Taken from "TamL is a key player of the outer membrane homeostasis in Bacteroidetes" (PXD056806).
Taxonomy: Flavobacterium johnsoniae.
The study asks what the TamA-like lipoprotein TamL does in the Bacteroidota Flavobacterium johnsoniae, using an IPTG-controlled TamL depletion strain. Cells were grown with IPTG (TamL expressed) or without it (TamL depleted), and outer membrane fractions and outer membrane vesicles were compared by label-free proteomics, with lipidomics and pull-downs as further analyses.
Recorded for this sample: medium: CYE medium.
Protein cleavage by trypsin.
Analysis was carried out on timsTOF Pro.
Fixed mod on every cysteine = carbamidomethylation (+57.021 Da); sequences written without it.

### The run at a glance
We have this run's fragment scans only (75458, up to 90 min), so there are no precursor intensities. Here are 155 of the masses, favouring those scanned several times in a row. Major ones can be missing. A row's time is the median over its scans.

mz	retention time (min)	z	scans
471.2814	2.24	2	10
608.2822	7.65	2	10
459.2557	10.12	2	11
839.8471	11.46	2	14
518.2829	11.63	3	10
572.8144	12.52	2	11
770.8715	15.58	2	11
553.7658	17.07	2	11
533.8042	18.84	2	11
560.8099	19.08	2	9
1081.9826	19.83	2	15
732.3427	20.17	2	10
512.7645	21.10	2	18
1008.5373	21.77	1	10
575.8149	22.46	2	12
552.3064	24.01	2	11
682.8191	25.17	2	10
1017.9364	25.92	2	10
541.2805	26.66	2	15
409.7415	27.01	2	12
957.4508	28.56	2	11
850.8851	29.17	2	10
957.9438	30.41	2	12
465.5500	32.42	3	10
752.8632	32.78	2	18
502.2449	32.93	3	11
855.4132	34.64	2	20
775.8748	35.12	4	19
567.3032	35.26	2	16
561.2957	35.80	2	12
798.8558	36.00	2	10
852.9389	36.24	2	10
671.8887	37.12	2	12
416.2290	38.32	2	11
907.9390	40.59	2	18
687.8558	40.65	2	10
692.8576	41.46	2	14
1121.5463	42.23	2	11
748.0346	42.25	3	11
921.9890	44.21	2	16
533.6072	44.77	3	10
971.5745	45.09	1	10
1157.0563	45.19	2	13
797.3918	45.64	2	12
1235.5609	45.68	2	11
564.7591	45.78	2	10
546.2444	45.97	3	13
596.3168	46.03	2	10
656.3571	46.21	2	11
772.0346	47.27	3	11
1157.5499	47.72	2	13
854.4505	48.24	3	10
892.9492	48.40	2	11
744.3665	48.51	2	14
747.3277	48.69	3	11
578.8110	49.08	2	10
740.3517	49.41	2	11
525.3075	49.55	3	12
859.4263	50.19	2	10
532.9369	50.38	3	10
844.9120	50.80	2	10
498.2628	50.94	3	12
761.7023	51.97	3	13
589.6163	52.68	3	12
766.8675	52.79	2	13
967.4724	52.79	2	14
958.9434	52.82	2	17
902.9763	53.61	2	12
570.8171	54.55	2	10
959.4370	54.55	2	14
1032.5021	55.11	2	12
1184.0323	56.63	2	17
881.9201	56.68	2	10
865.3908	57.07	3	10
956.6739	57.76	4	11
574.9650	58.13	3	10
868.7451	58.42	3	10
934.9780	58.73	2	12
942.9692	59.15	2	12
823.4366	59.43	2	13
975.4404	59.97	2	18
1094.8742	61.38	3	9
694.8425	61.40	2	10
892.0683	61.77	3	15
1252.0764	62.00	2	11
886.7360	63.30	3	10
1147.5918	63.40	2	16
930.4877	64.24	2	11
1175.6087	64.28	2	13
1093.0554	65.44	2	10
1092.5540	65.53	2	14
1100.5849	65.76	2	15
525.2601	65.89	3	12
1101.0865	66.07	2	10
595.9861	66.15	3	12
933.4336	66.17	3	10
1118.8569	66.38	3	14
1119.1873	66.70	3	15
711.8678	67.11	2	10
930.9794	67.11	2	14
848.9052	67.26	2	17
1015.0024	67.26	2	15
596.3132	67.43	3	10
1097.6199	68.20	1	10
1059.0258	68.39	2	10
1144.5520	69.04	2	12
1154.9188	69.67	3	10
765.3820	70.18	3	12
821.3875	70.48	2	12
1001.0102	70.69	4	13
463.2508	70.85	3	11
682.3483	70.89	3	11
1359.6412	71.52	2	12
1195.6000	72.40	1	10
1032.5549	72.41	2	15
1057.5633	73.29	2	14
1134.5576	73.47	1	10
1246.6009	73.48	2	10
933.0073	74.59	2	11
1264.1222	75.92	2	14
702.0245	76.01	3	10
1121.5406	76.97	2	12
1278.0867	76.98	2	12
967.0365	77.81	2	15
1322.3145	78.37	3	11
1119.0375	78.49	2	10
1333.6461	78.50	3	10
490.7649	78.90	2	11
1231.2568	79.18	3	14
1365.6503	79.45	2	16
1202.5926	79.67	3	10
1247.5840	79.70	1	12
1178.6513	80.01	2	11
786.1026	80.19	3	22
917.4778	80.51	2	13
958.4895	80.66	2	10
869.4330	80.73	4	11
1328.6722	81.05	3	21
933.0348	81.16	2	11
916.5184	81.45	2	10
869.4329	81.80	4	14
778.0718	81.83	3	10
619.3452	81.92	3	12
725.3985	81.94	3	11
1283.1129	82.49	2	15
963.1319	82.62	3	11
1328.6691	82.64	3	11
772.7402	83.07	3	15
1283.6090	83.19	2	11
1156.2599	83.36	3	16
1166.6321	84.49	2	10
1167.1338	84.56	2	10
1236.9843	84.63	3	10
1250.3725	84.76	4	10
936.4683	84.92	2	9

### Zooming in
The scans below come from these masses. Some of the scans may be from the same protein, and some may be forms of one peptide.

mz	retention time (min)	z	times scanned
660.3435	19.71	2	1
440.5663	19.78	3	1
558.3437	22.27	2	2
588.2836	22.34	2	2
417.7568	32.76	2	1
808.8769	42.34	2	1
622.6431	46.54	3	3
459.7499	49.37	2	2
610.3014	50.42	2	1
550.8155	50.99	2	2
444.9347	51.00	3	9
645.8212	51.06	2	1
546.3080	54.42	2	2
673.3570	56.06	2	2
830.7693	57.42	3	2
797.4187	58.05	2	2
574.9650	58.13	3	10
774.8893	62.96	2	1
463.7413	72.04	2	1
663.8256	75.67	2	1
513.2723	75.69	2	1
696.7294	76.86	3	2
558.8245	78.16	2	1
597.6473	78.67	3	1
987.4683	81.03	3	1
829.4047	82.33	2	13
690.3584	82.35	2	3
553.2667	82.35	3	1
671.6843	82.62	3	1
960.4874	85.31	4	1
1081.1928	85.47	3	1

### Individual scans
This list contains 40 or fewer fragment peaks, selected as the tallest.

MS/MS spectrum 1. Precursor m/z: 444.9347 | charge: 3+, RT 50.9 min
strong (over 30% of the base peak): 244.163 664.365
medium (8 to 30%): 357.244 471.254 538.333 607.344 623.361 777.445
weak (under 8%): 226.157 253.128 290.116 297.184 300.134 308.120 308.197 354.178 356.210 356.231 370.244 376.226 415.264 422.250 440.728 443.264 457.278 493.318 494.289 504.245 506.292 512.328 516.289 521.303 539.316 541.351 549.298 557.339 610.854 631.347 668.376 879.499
Possible identities: {"LKNVTLGYSLPK": 0.99}
From: SusC-like TonB-dependent receptor (Fjoh_4814, A5FAF5)
Peak labels: 244.163: y2, 308.120: int. GYS, 356.231: b3, 357.244: y3, 538.333: b5-H2O, 539.316: b5-NH3, 607.344: y5, 664.365: y6, 777.445: y7

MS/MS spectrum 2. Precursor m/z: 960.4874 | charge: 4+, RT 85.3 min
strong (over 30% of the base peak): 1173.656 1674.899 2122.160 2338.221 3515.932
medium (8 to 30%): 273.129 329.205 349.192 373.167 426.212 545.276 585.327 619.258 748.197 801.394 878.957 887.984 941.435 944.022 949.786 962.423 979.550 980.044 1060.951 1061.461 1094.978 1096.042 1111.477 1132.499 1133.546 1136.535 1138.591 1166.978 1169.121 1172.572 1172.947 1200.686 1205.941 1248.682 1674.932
Possible identities: {"NLVDMLDEMAITGVDTYAIVPEFTPEETKLIDKK": 0.60}
From: Biopolymer transporter ExbD (Fjoh_0491, A5FMP2), if the peptide is right
Peak labels: 801.394: b7, 878.957: y15-NH3++, 944.022: y16++, 979.550: y17++, 980.044: y17++ isotope, 1061.461: b9, 1132.499: b10, 1169.121: y20++, 1200.686: y10, 1674.899: y14

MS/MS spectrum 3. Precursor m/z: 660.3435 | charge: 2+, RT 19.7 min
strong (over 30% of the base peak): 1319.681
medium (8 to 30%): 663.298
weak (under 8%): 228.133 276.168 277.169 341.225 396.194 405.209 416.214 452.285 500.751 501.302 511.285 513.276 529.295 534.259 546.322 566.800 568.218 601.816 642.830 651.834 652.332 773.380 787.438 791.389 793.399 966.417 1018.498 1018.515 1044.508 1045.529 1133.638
Possible identities: {"TSLNLKEEETR": 0.99}
From: DNA mismatch repair protein MutS domain protein (Fjoh_2913, A5FFT2)
Peak labels: 276.168: y2, 396.194: y6++, 405.209: y3, 416.214: b4, 500.751: y8-H2O++, 501.302: a5, 511.285: b5-H2O, 529.295: b5, 534.259: y4, 651.834: parent-NH3++, 652.332: parent-NH3++ isotope, 663.298: y5, 773.380: y6-H2O, 791.389: y6, 1018.515: y8, 1044.508: b9, 1319.681: parent

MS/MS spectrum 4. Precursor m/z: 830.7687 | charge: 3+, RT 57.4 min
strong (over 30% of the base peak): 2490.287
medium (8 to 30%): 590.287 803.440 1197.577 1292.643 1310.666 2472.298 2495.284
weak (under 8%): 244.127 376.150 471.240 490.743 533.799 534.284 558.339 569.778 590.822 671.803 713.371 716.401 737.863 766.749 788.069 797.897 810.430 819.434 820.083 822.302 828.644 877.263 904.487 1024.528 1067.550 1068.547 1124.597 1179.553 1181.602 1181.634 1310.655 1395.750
Possible identities: {"KDSIHTDDLATIIYTSGTTGRPK": 0.90}
From: AMP-dependent synthetase and ligase (Fjoh_4728, A5FAN8)
Peak labels: 244.127: b2, 534.284: y10++, 558.339: y5, 590.287: b11-H2O++, 590.822: y11++, 716.401: y7, 788.069: y22+++, 803.440: y8, 904.487: y9, 1067.550: y10, 1068.547: y10 isotope, 1179.553: b11-H2O, 1181.602: y22++, 1197.577: b11, 1292.643: b12-H2O, 1310.655: b12, 2490.287: parent

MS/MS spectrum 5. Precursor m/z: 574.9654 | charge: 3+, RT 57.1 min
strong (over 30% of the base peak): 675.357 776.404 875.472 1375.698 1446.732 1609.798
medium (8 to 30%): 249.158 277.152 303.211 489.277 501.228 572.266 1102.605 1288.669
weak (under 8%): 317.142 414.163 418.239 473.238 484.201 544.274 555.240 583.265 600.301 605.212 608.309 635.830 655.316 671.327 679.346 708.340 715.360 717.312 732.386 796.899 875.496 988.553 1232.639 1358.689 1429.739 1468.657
Possible identities: {"IYASGENLVTWADKR": 0.99}
From: SusC-like TonB-dependent receptor (Fjoh_4814, A5FAF5)
Peak labels: 249.158: a2, 277.152: b2, 303.211: y2, 418.239: y3, 489.277: y4, 635.830: y11-H2O++, 675.357: y5, 679.346: y12-H2O++, 715.360: y13-NH3++, 717.312: b7-H2O, 776.404: y6, 796.899: y14-NH3++, 875.472: y7, 988.553: y8, 1102.605: y9, 1288.669: y11, 1375.698: y12, 1446.732: y13, 1609.798: y14

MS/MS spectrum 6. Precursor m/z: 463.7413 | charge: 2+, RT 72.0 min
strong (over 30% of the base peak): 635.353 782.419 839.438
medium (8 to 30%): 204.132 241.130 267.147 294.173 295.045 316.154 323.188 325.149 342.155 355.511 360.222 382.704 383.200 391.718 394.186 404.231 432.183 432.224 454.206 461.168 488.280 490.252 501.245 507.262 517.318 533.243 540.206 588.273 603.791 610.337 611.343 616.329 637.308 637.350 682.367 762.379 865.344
Possible identities: {"SGFFQGVGK": 0.99}
From: SusC-like TonB-dependent receptor (Fjoh_4814, A5FAF5)
Peak labels: 204.132: y2, 360.222: y4, 383.200: y7-NH3++, 391.718: y7++, 432.224: int. FQGV, 488.280: y5, 635.353: y6, 782.419: y7, 839.438: y8

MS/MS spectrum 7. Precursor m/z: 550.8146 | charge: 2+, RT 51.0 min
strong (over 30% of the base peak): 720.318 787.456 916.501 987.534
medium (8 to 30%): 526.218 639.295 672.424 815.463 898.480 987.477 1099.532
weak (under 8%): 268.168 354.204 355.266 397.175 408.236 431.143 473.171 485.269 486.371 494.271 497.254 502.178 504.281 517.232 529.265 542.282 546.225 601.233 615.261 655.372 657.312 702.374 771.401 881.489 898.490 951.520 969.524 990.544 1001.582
Possible identities: {"IAEDGEILLK": 0.99}
From: AMP-dependent synthetase and ligase (Fjoh_4728, A5FAN8)
Peak labels: 431.143: int. EDGE, 485.269: y9-H2O++, 494.271: y9++, 615.261: b6, 672.424: y6, 787.456: y7, 898.490: y8-H2O, 916.501: y8, 969.524: y9-H2O, 987.534: y9

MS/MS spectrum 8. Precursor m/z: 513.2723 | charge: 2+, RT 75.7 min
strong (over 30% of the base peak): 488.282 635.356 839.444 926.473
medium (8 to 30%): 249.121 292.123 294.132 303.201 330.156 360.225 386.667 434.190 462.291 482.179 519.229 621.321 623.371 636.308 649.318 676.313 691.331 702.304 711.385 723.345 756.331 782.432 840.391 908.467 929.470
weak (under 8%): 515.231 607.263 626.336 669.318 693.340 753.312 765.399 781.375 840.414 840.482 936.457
Compared with scan 6, the neutral mass is about 99.06 Da heavier. Recurring here: scan 6's y4, y5, y6, y7 and y8. Shifted by that mass: scan 6's y2 to 303.201 (y3 here).
Possible identities: {"VSGFFQGVGK": 0.99}
From: SusC-like TonB-dependent receptor (Fjoh_4814, A5FAF5)
Peak labels: 303.201: y3, 360.225: y4, 488.282: y5, 635.356: y6, 723.345: b7, 765.399: y7-NH3, 782.432: y7, 839.444: y8, 908.467: y9-H2O, 926.473: y9

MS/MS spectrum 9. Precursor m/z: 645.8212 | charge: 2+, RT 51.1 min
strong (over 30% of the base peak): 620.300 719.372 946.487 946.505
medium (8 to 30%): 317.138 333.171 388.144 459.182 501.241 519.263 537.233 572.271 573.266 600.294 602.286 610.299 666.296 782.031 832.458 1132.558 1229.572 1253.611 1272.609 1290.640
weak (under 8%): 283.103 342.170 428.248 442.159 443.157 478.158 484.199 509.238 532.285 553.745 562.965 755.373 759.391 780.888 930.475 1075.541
Possible identities: {"ASGENLVTWADK": 0.99}
From: SusC-like TonB-dependent receptor (Fjoh_4814, A5FAF5)
Peak labels: 333.171: y3, 388.144: int. SGEN, 428.248: int. NLVT, 442.159: b5-NH3, 459.182: b5, 501.241: y4-H2O, 519.263: y4, 572.271: b6, 602.286: y5-H2O, 610.299: y11++, 620.300: y5, 719.372: y6, 832.458: y7, 946.505: y8, 1075.541: y9, 1132.558: y10, 1290.640: parent

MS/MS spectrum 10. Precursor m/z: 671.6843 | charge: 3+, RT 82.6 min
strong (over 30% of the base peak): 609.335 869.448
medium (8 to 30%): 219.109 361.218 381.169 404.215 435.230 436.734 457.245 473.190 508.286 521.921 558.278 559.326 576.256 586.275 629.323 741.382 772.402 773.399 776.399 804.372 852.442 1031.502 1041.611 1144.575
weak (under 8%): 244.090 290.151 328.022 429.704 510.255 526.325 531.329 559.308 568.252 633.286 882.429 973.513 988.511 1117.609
Possible identities: {"GVAFALDELDIPYTFVSR": 0.90}
From: Shikimate dehydrogenase (SAMN05444388_105337, A0A1M5PDT7)
Peak labels: 290.151: int. AFA, 361.218: y3, 435.230: y7++, 473.190: int. DELD, 508.286: y4, 531.329: a6, 559.326: b6, 609.335: y5, 772.402: y6, 869.448: y7, 1031.502: b10, 1144.575: b11

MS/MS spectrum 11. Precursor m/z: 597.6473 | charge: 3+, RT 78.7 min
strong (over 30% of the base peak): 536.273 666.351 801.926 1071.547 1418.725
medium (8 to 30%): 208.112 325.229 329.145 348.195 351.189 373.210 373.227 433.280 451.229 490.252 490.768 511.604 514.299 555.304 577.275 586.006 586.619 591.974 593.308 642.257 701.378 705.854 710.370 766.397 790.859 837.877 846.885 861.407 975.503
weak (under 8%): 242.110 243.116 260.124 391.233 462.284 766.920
Possible identities: {"STALSFLPICHIFER": 0.99}
From: AMP-dependent synthetase and ligase (Fjoh_4728, A5FAN8)
Peak labels: 242.110: b3-H2O, 260.124: b3, 351.189: y5++, 373.210: b4, 451.229: y3, 536.273: y8++, 591.974: parent-NH3+++, 666.351: y10++, 701.378: y5, 766.397: y12++, 801.926: y13++, 861.407: y6, 1071.547: y8, 1418.725: y11

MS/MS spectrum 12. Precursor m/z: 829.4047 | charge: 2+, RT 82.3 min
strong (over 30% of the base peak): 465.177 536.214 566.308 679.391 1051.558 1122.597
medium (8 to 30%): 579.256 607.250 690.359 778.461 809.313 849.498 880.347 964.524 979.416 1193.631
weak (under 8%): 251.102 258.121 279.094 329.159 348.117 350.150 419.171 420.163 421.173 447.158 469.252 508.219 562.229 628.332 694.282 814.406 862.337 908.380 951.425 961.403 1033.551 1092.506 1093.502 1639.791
Possible identities: {"DYWAASDAVLPFFR": 0.99}
From: SusC-like TonB-dependent receptor (Fjoh_4814, A5FAF5)
Peak labels: 251.102: a2, 279.094: b2, 329.159: int. WAA, 350.150: int. YW, 465.177: b3, 469.252: y3, 508.219: a4, 536.214: b4, 566.308: y4, 579.256: a5, 607.250: b5, 679.391: y5, 690.359: y12++, 694.282: b6, 778.461: y6, 809.313: b7, 849.498: y7, 862.337: b8-H2O, 880.347: b8, 951.425: a9, 961.403: b9-H2O, 964.524: y8, 979.416: b9, 1033.551: y9-H2O, 1051.558: y9, 1092.506: b10, 1122.597: y10, 1193.631: y11

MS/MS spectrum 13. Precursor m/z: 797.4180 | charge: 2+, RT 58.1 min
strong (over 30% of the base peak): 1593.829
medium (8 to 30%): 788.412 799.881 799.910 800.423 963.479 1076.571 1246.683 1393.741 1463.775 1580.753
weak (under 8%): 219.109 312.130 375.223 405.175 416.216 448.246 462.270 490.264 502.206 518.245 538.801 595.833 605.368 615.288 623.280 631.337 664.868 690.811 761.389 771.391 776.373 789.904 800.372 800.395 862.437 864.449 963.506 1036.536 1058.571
Possible identities: {"EAFGIITTHYSNLK": 0.99}
From: DNA mismatch repair protein MutS domain protein (Fjoh_2913, A5FFT2)
Peak labels: 405.175: b4, 631.337: b6, 761.389: y6, 788.412: parent-H2O++, 862.437: y7, 963.479: y8, 1058.571: y9-H2O, 1076.571: y9, 1246.683: y11, 1393.741: y12, 1593.829: parent

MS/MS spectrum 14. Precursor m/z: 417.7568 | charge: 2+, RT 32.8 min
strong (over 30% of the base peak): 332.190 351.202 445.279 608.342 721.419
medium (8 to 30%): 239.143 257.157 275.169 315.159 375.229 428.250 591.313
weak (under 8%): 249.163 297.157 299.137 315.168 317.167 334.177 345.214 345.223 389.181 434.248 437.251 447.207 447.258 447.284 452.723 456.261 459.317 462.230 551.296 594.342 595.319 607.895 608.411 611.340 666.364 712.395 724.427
Possible identities: {"IIYIGQK": 0.95}
From: DNA mismatch repair protein MutS domain protein (Fjoh_2913, A5FFT2)
Peak labels: 257.157: y2-H2O, 275.169: y2, 315.168: y3-NH3, 332.190: y3, 428.250: y4-NH3, 447.258: int. IYIG, 462.230: int. YIGQ, 591.313: y5-NH3, 608.342: y5, 721.419: y6

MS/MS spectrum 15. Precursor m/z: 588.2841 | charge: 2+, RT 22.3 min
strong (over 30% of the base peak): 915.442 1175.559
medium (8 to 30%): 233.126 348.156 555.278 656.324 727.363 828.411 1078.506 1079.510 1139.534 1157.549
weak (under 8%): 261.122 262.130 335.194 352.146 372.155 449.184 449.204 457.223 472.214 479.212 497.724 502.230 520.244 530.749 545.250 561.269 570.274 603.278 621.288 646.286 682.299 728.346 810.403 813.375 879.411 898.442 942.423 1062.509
Possible identities: none found

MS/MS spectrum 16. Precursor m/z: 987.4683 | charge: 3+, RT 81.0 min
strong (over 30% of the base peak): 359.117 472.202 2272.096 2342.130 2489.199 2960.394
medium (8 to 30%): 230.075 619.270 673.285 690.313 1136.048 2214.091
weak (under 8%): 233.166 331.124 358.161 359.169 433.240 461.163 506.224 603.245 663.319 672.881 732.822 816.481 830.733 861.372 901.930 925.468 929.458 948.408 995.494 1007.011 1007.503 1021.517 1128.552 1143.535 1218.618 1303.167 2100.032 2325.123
Possible identities: {"NDEIFAGNSYENFDISEISHFTGLLK": 0.90}
From: Shikimate dehydrogenase (SAMN05444388_105337, A0A1M5PDT7)
Peak labels: 230.075: b2, 331.124: a3, 358.161: int. DEI, 359.117: b3, 472.202: b4, 619.270: b5, 672.881: y12++, 673.285: b6-NH3, 690.313: b6, 861.372: b8, 925.468: y16++, 948.408: b9, 1007.011: y17++, 1007.503: y17++ isotope, 1136.048: y20++, 2100.032: y18, 2214.091: y19, 2325.123: y21-NH3, 2342.130: y21, 2489.199: y22, 2960.394: parent

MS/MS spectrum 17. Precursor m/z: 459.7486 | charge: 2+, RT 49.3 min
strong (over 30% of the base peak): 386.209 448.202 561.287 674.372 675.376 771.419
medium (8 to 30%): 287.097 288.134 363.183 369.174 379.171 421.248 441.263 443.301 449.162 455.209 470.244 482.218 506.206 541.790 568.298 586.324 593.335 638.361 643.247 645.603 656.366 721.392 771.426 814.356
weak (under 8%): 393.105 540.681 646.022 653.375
Possible identities: {"FPIIDEGK": 0.99}
From: Metal-dependent hydrolase, endonuclease/exonuclease/phosphatase family (SAMN05444388_103191, A0A1M5KTS8)
Peak labels: 386.209: y7++, 448.202: y4, 561.287: y5, 568.298: int. PIIDE, 586.324: b5, 656.366: y6-H2O, 674.372: y6, 771.426: y7

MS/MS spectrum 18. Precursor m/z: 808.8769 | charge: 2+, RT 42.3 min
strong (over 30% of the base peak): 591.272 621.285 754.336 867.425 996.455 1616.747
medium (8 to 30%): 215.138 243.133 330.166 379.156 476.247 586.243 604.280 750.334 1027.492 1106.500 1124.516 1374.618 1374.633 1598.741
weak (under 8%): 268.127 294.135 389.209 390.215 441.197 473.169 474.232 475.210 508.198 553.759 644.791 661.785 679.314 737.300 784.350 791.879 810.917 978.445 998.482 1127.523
Possible identities: {"LESYQELYDSNQK": 0.99}
From: DNA mismatch repair protein MutS domain protein (Fjoh_2913, A5FFT2)
Peak labels: 215.138: a2, 243.133: b2, 330.166: b3, 389.209: y3, 475.210: b4-H2O, 476.247: y4, 553.759: y9-H2O++, 591.272: y5, 621.285: b5, 737.300: y6-NH3, 750.334: b6, 754.336: y6, 867.425: y7, 978.445: y8-H2O, 996.455: y8, 1106.500: y9-H2O, 1124.516: y9, 1374.618: y11, 1616.747: parent

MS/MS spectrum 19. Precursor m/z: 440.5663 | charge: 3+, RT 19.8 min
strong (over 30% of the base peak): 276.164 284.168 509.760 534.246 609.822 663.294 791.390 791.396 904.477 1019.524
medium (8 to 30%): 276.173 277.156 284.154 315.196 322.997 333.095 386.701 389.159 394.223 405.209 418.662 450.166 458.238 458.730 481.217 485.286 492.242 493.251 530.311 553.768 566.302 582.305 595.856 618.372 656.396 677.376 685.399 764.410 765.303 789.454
Same neutral mass as scan 3, at another charge and at about the same time. Recurring here: scan 3's y2, y3, y4, y5 and y6.
Possible identities: {"TSLNLKEEETR": 0.99}
From: DNA mismatch repair protein MutS domain protein (Fjoh_2913, A5FFT2)
Peak labels: 276.164: y2, 405.209: y3, 458.238: b8++, 509.760: y8++, 534.246: y4, 566.302: y9++, 609.822: y10++, 663.294: y5, 791.390: y6, 904.477: y7

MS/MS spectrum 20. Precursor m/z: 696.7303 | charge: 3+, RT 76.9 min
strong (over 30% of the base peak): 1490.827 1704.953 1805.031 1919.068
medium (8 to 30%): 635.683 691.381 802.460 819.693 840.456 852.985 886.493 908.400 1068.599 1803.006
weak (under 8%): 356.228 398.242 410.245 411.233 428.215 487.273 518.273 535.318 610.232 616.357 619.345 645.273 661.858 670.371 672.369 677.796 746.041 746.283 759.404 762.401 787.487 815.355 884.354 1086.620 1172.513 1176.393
Possible identities: {"GLNVTIPYKEQIIPFLDK": 0.60}
From: Shikimate dehydrogenase (SAMN05444388_105337, A0A1M5PDT7), if the peptide is right
Peak labels: 619.345: y5, 670.371: b12-NH3++, 759.404: int. PYKEQI, 802.460: y13++, 840.456: b8-H2O, 852.985: y14++, 1490.827: y12, 1704.953: y14

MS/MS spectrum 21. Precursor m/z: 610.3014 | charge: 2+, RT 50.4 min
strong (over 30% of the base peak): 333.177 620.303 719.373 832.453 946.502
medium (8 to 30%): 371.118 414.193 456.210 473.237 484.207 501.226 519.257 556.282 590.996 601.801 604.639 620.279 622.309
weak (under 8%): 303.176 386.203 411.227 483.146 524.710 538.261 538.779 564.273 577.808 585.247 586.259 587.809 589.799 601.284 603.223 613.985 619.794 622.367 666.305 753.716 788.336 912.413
Compared with scan 9, this peptide measures about 71.04 Da lighter. Recurring here: that scan's y3, y4, y5, y6, y7 and y8. Shifted by that mass: scan 9's b6 to 501.226 (b5 here).
Possible identities: {"SGENLVTWADK": 0.99}
From: SusC-like TonB-dependent receptor (Fjoh_4814, A5FAF5)
Peak labels: 333.177: y3, 371.118: b4-NH3, 473.237: a5, 484.207: b5-NH3, 501.226: b5, 519.257: y4, 620.303: y5, 719.373: y6, 832.453: y7, 946.502: y8

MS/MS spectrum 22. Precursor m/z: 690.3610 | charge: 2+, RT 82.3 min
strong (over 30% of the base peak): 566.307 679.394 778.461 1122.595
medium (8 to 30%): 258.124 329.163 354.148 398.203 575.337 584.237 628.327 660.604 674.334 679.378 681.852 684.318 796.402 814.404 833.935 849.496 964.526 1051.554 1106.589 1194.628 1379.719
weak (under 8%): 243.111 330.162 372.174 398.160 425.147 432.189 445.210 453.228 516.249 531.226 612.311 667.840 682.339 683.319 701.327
Compared with scan 12, this peptide measures about 278.09 Da lighter. Shared peaks include that scan's y4, y5, y6, y7, y8, y9 and y10. Shifted by that mass: that scan's b4 to 258.124 (b2 here), b5 to 329.163 (b3 here), b7 to 531.226 (b5 here), b9 to 701.327 (b7 here), b10 to 814.404 (b8 here).
Possible identities: {"WAASDAVLPFFR": 0.99}
From: SusC-like TonB-dependent receptor (Fjoh_4814, A5FAF5)
Peak labels: 258.124: b2, 329.163: b3, 531.226: b5, 566.307: y4, 679.394: y5, 681.852: parent-NH3++, 683.319: b7-H2O, 701.327: b7, 778.461: y6, 796.402: b8-H2O, 814.404: b8, 849.496: y7, 964.526: y8, 1051.554: y9, 1122.595: y10, 1379.719: parent

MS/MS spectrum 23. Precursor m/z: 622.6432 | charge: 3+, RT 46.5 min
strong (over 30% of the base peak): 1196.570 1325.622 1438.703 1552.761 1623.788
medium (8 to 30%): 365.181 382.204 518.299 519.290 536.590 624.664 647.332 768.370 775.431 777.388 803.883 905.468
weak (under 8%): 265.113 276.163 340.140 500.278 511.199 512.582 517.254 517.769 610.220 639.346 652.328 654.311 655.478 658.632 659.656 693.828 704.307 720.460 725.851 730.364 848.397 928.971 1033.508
Possible identities: {"ELANLEYEEKEEITR": 0.99}
From: DNA mismatch repair protein MutS domain protein (Fjoh_2913, A5FFT2)
Peak labels: 276.163: y2, 500.278: y4-H2O, 517.254: y8++, 518.299: y4, 647.332: y5, 652.328: b6-H2O, 654.311: y10-H2O++, 768.370: y12-NH3++, 775.431: y6, 803.883: y13-NH3++, 1033.508: y8, 1196.570: y9, 1325.622: y10, 1438.703: y11, 1552.761: y12, 1623.788: y13

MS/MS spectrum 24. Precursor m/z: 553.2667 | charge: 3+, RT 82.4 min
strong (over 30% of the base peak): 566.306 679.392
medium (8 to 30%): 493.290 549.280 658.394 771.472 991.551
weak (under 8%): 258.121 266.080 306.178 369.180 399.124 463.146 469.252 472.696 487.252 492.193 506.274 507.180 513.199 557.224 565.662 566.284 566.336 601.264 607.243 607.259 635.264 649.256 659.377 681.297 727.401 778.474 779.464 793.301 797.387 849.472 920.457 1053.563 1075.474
Same neutral mass as scan 12, at another charge and at about the same time. Recurring here: scan 12's b5, y3, y4, y5 and y6.
Possible identities: {"DYWAASDAVLPFFR": 0.90}
From: SusC-like TonB-dependent receptor (Fjoh_4814, A5FAF5)
Peak labels: 469.252: y3, 549.280: y4-NH3, 566.306: y4, 607.259: b5, 679.392: y5, 778.474: y6

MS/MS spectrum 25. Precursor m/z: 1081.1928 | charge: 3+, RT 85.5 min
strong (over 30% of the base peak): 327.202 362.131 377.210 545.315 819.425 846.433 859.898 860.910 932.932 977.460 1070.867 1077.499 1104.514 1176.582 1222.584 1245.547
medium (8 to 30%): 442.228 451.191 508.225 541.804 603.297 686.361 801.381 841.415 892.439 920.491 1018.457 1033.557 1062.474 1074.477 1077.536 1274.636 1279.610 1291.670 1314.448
Possible identities: {"NLVDMLDEMAITGVDTYAIVPEFTPEETK": 0.90}
From: Biopolymer transporter ExbD (Fjoh_0491, A5FMP2)
Peak labels: 327.202: b3, 377.210: y3, 442.228: b4, 603.297: y5, 686.361: b6, 801.381: b7, 1077.499: y9, 1176.582: y10

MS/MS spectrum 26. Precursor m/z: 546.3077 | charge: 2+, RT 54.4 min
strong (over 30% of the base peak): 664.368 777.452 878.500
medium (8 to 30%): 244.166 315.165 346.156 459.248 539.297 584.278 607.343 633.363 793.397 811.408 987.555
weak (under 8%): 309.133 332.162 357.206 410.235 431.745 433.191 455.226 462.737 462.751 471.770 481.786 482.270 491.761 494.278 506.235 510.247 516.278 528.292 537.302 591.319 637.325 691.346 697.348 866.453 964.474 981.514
Compared with scan 1, this peptide measures about 241.18 Da lighter. The peaks in common include scan 1's y2, y5, y6 and y7.
Possible identities: {"NVTLGYSLPK": 0.99}
From: SusC-like TonB-dependent receptor (Fjoh_4814, A5FAF5)
Peak labels: 244.166: y2, 315.165: b3, 537.302: parent-H2O++, 607.343: y5, 664.368: y6, 777.452: y7, 878.500: y8

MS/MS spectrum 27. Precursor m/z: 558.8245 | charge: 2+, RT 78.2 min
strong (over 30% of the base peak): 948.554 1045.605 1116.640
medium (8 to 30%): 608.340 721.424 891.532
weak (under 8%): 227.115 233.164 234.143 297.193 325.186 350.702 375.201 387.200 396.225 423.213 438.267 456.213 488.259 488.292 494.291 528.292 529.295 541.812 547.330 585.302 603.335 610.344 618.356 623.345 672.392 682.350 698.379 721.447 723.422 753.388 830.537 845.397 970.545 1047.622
Possible identities: no reliable match

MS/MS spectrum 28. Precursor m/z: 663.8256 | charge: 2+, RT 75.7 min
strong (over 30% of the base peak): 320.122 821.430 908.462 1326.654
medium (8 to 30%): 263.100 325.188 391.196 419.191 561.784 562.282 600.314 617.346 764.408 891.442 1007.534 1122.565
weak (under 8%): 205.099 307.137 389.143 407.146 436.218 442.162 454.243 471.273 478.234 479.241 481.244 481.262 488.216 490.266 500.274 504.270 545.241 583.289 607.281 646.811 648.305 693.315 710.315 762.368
Possible identities: no reliable match

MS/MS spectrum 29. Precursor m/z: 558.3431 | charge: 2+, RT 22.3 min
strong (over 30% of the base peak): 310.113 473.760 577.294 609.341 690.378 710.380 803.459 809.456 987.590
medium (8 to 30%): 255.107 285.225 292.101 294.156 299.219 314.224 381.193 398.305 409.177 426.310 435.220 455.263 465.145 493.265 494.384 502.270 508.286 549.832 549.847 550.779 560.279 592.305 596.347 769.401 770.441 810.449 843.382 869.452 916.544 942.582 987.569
Possible identities: {"KALILGTGGASK": 0.90}
From: Shikimate dehydrogenase (SAMN05444388_105337, A0A1M5PDT7)
Peak labels: 285.225: a3, 426.310: b4, 502.270: y6-H2O, 549.832: parent-NH3++, 577.294: y7, 690.378: y8, 803.459: y9, 916.544: y10, 987.590: y11

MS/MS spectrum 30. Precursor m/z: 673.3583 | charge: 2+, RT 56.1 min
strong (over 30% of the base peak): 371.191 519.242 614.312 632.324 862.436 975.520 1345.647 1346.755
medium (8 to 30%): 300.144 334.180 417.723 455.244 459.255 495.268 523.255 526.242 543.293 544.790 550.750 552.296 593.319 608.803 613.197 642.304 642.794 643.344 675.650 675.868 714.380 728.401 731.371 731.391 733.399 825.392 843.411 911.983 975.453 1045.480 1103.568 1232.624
Possible identities: {"IEQIMVIGEGEK": 0.99}
From: AMP-dependent synthetase and ligase (Fjoh_4728, A5FAN8)
Peak labels: 371.191: b3, 519.242: y5, 543.293: y10-H2O++, 552.296: y10++, 614.312: y6-H2O, 632.324: y6, 714.380: b6, 731.391: y7, 862.436: y8, 975.520: y9, 1103.568: y10, 1232.624: y11

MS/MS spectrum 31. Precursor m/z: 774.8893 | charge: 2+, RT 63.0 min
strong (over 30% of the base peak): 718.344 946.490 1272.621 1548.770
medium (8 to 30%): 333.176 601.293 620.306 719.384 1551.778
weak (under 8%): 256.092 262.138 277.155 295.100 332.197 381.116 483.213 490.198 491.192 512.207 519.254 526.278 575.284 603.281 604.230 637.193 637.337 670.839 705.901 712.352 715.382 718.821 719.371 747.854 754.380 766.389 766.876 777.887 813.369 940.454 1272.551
Compared with scan 9, this peptide measures about 258.14 Da heavier. The peaks in common include that scan's y3, y4, y5, y6 and y8.
Possible identities: {"IYAS[-18.0106]GENLVTWADK": 0.55, "IYASGE[-18.0106]NLVTWADK": 0.30}
The fragments leave the site open.
From: SusC-like TonB-dependent receptor (Fjoh_4814, A5FAF5)
Peak labels (first sequence): 256.092: int. S[-18.0106]GE, 262.138: y2, 277.155: b2, 333.176: y3, 519.254: y4, 575.284: a6, 601.293: y11++, 603.281: b6, 620.306: y5, 718.344: y13++, 719.371: y6, 813.369: b8-NH3, 946.490: y8, 1272.621: y12, 1548.770: parent

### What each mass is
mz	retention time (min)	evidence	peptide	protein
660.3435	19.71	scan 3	TSLNLKEEETR	DNA mismatch repair protein MutS domain protein (A5FFT2)
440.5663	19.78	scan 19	TSLNLKEEETR	DNA mismatch repair protein MutS domain protein (A5FFT2)
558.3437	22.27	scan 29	KALILGTGGASK	Shikimate dehydrogenase (A0A1M5PDT7)
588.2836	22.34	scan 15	unlabelled	-
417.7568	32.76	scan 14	IIYIGQK	DNA mismatch repair protein MutS domain protein (A5FFT2)
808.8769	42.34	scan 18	LESYQELYDSNQK	DNA mismatch repair protein MutS domain protein (A5FFT2)
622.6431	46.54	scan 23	ELANLEYEEKEEITR	DNA mismatch repair protein MutS domain protein (A5FFT2)
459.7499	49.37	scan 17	FPIIDEGK	Metal-dependent hydrolase, endonuclease/exonuclease/phosphatase family (A0A1M5KTS8)
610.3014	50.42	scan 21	SGENLVTWADK	SusC-like TonB-dependent receptor (A5FAF5)
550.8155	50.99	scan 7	IAEDGEILLK	AMP-dependent synthetase and ligase (A5FAN8)
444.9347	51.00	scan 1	LKNVTLGYSLPK	SusC-like TonB-dependent receptor (A5FAF5)
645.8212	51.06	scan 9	ASGENLVTWADK	SusC-like TonB-dependent receptor (A5FAF5)
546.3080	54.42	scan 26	NVTLGYSLPK	SusC-like TonB-dependent receptor (A5FAF5)
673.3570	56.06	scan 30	IEQIMVIGEGEK	AMP-dependent synthetase and ligase (A5FAN8)
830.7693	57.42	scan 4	KDSIHTDDLATIIYTSGTTGRPK	AMP-dependent synthetase and ligase (A5FAN8)
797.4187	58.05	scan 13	EAFGIITTHYSNLK	DNA mismatch repair protein MutS domain protein (A5FFT2)
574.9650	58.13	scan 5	IYASGENLVTWADKR	SusC-like TonB-dependent receptor (A5FAF5)
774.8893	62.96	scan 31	IYAS[-18.0106]GENLVTWADK (site uncertain)	SusC-like TonB-dependent receptor (A5FAF5)
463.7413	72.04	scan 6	SGFFQGVGK	SusC-like TonB-dependent receptor (A5FAF5)
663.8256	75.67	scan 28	unlabelled	-
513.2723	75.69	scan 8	VSGFFQGVGK	SusC-like TonB-dependent receptor (A5FAF5)
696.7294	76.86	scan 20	GLNVTIPYKEQIIPFLDK (uncertain)	Shikimate dehydrogenase (A0A1M5PDT7), if the peptide is right
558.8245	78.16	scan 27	unlabelled	-
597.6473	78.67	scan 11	STALSFLPICHIFER	AMP-dependent synthetase and ligase (A5FAN8)
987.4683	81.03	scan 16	NDEIFAGNSYENFDISEISHFTGLLK	Shikimate dehydrogenase (A0A1M5PDT7)
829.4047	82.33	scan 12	DYWAASDAVLPFFR	SusC-like TonB-dependent receptor (A5FAF5)
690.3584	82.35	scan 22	WAASDAVLPFFR	SusC-like TonB-dependent receptor (A5FAF5)
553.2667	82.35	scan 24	DYWAASDAVLPFFR	SusC-like TonB-dependent receptor (A5FAF5)
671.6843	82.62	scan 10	GVAFALDELDIPYTFVSR	Shikimate dehydrogenase (A0A1M5PDT7)
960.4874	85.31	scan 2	NLVDMLDEMAITGVDTYAIVPEFTPEETKLIDKK (uncertain)	Biopolymer transporter ExbD (A5FMP2), if the peptide is right
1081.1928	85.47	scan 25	NLVDMLDEMAITGVDTYAIVPEFTPEETK	Biopolymer transporter ExbD (A5FMP2)

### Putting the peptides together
- Scans 1, 5, 6, 8, 9, 12, 21, 22, 24, 26 and 31: 10 peptides of SusC-like TonB-dependent receptor (Fjoh_4814, A5FAF5). These scans cover residues 942-951, 953-966, 1025-1036 and 1049-1063 of its 1095 residues.
- Scans 3, 13, 14, 18, 19 and 23: 5 peptides of DNA mismatch repair protein MutS domain protein (Fjoh_2913, A5FFT2). These scans cover residues 237-251, 448-461, 543-553 and 572-591 of its 721 residues.
- Scans 4, 7, 11 and 30: 4 peptides of AMP-dependent synthetase and ligase (Fjoh_4728, A5FAN8). These scans cover residues 167-189, 216-230, 400-409 and 480-491 of its 592 residues.
- Scans 10, 16 and 29: 3 peptides of Shikimate dehydrogenase (SAMN05444388_105337, A0A1M5PDT7). These scans cover residues 30-55 and 125-154 of its 249 residues. Scan 20 may belong here too.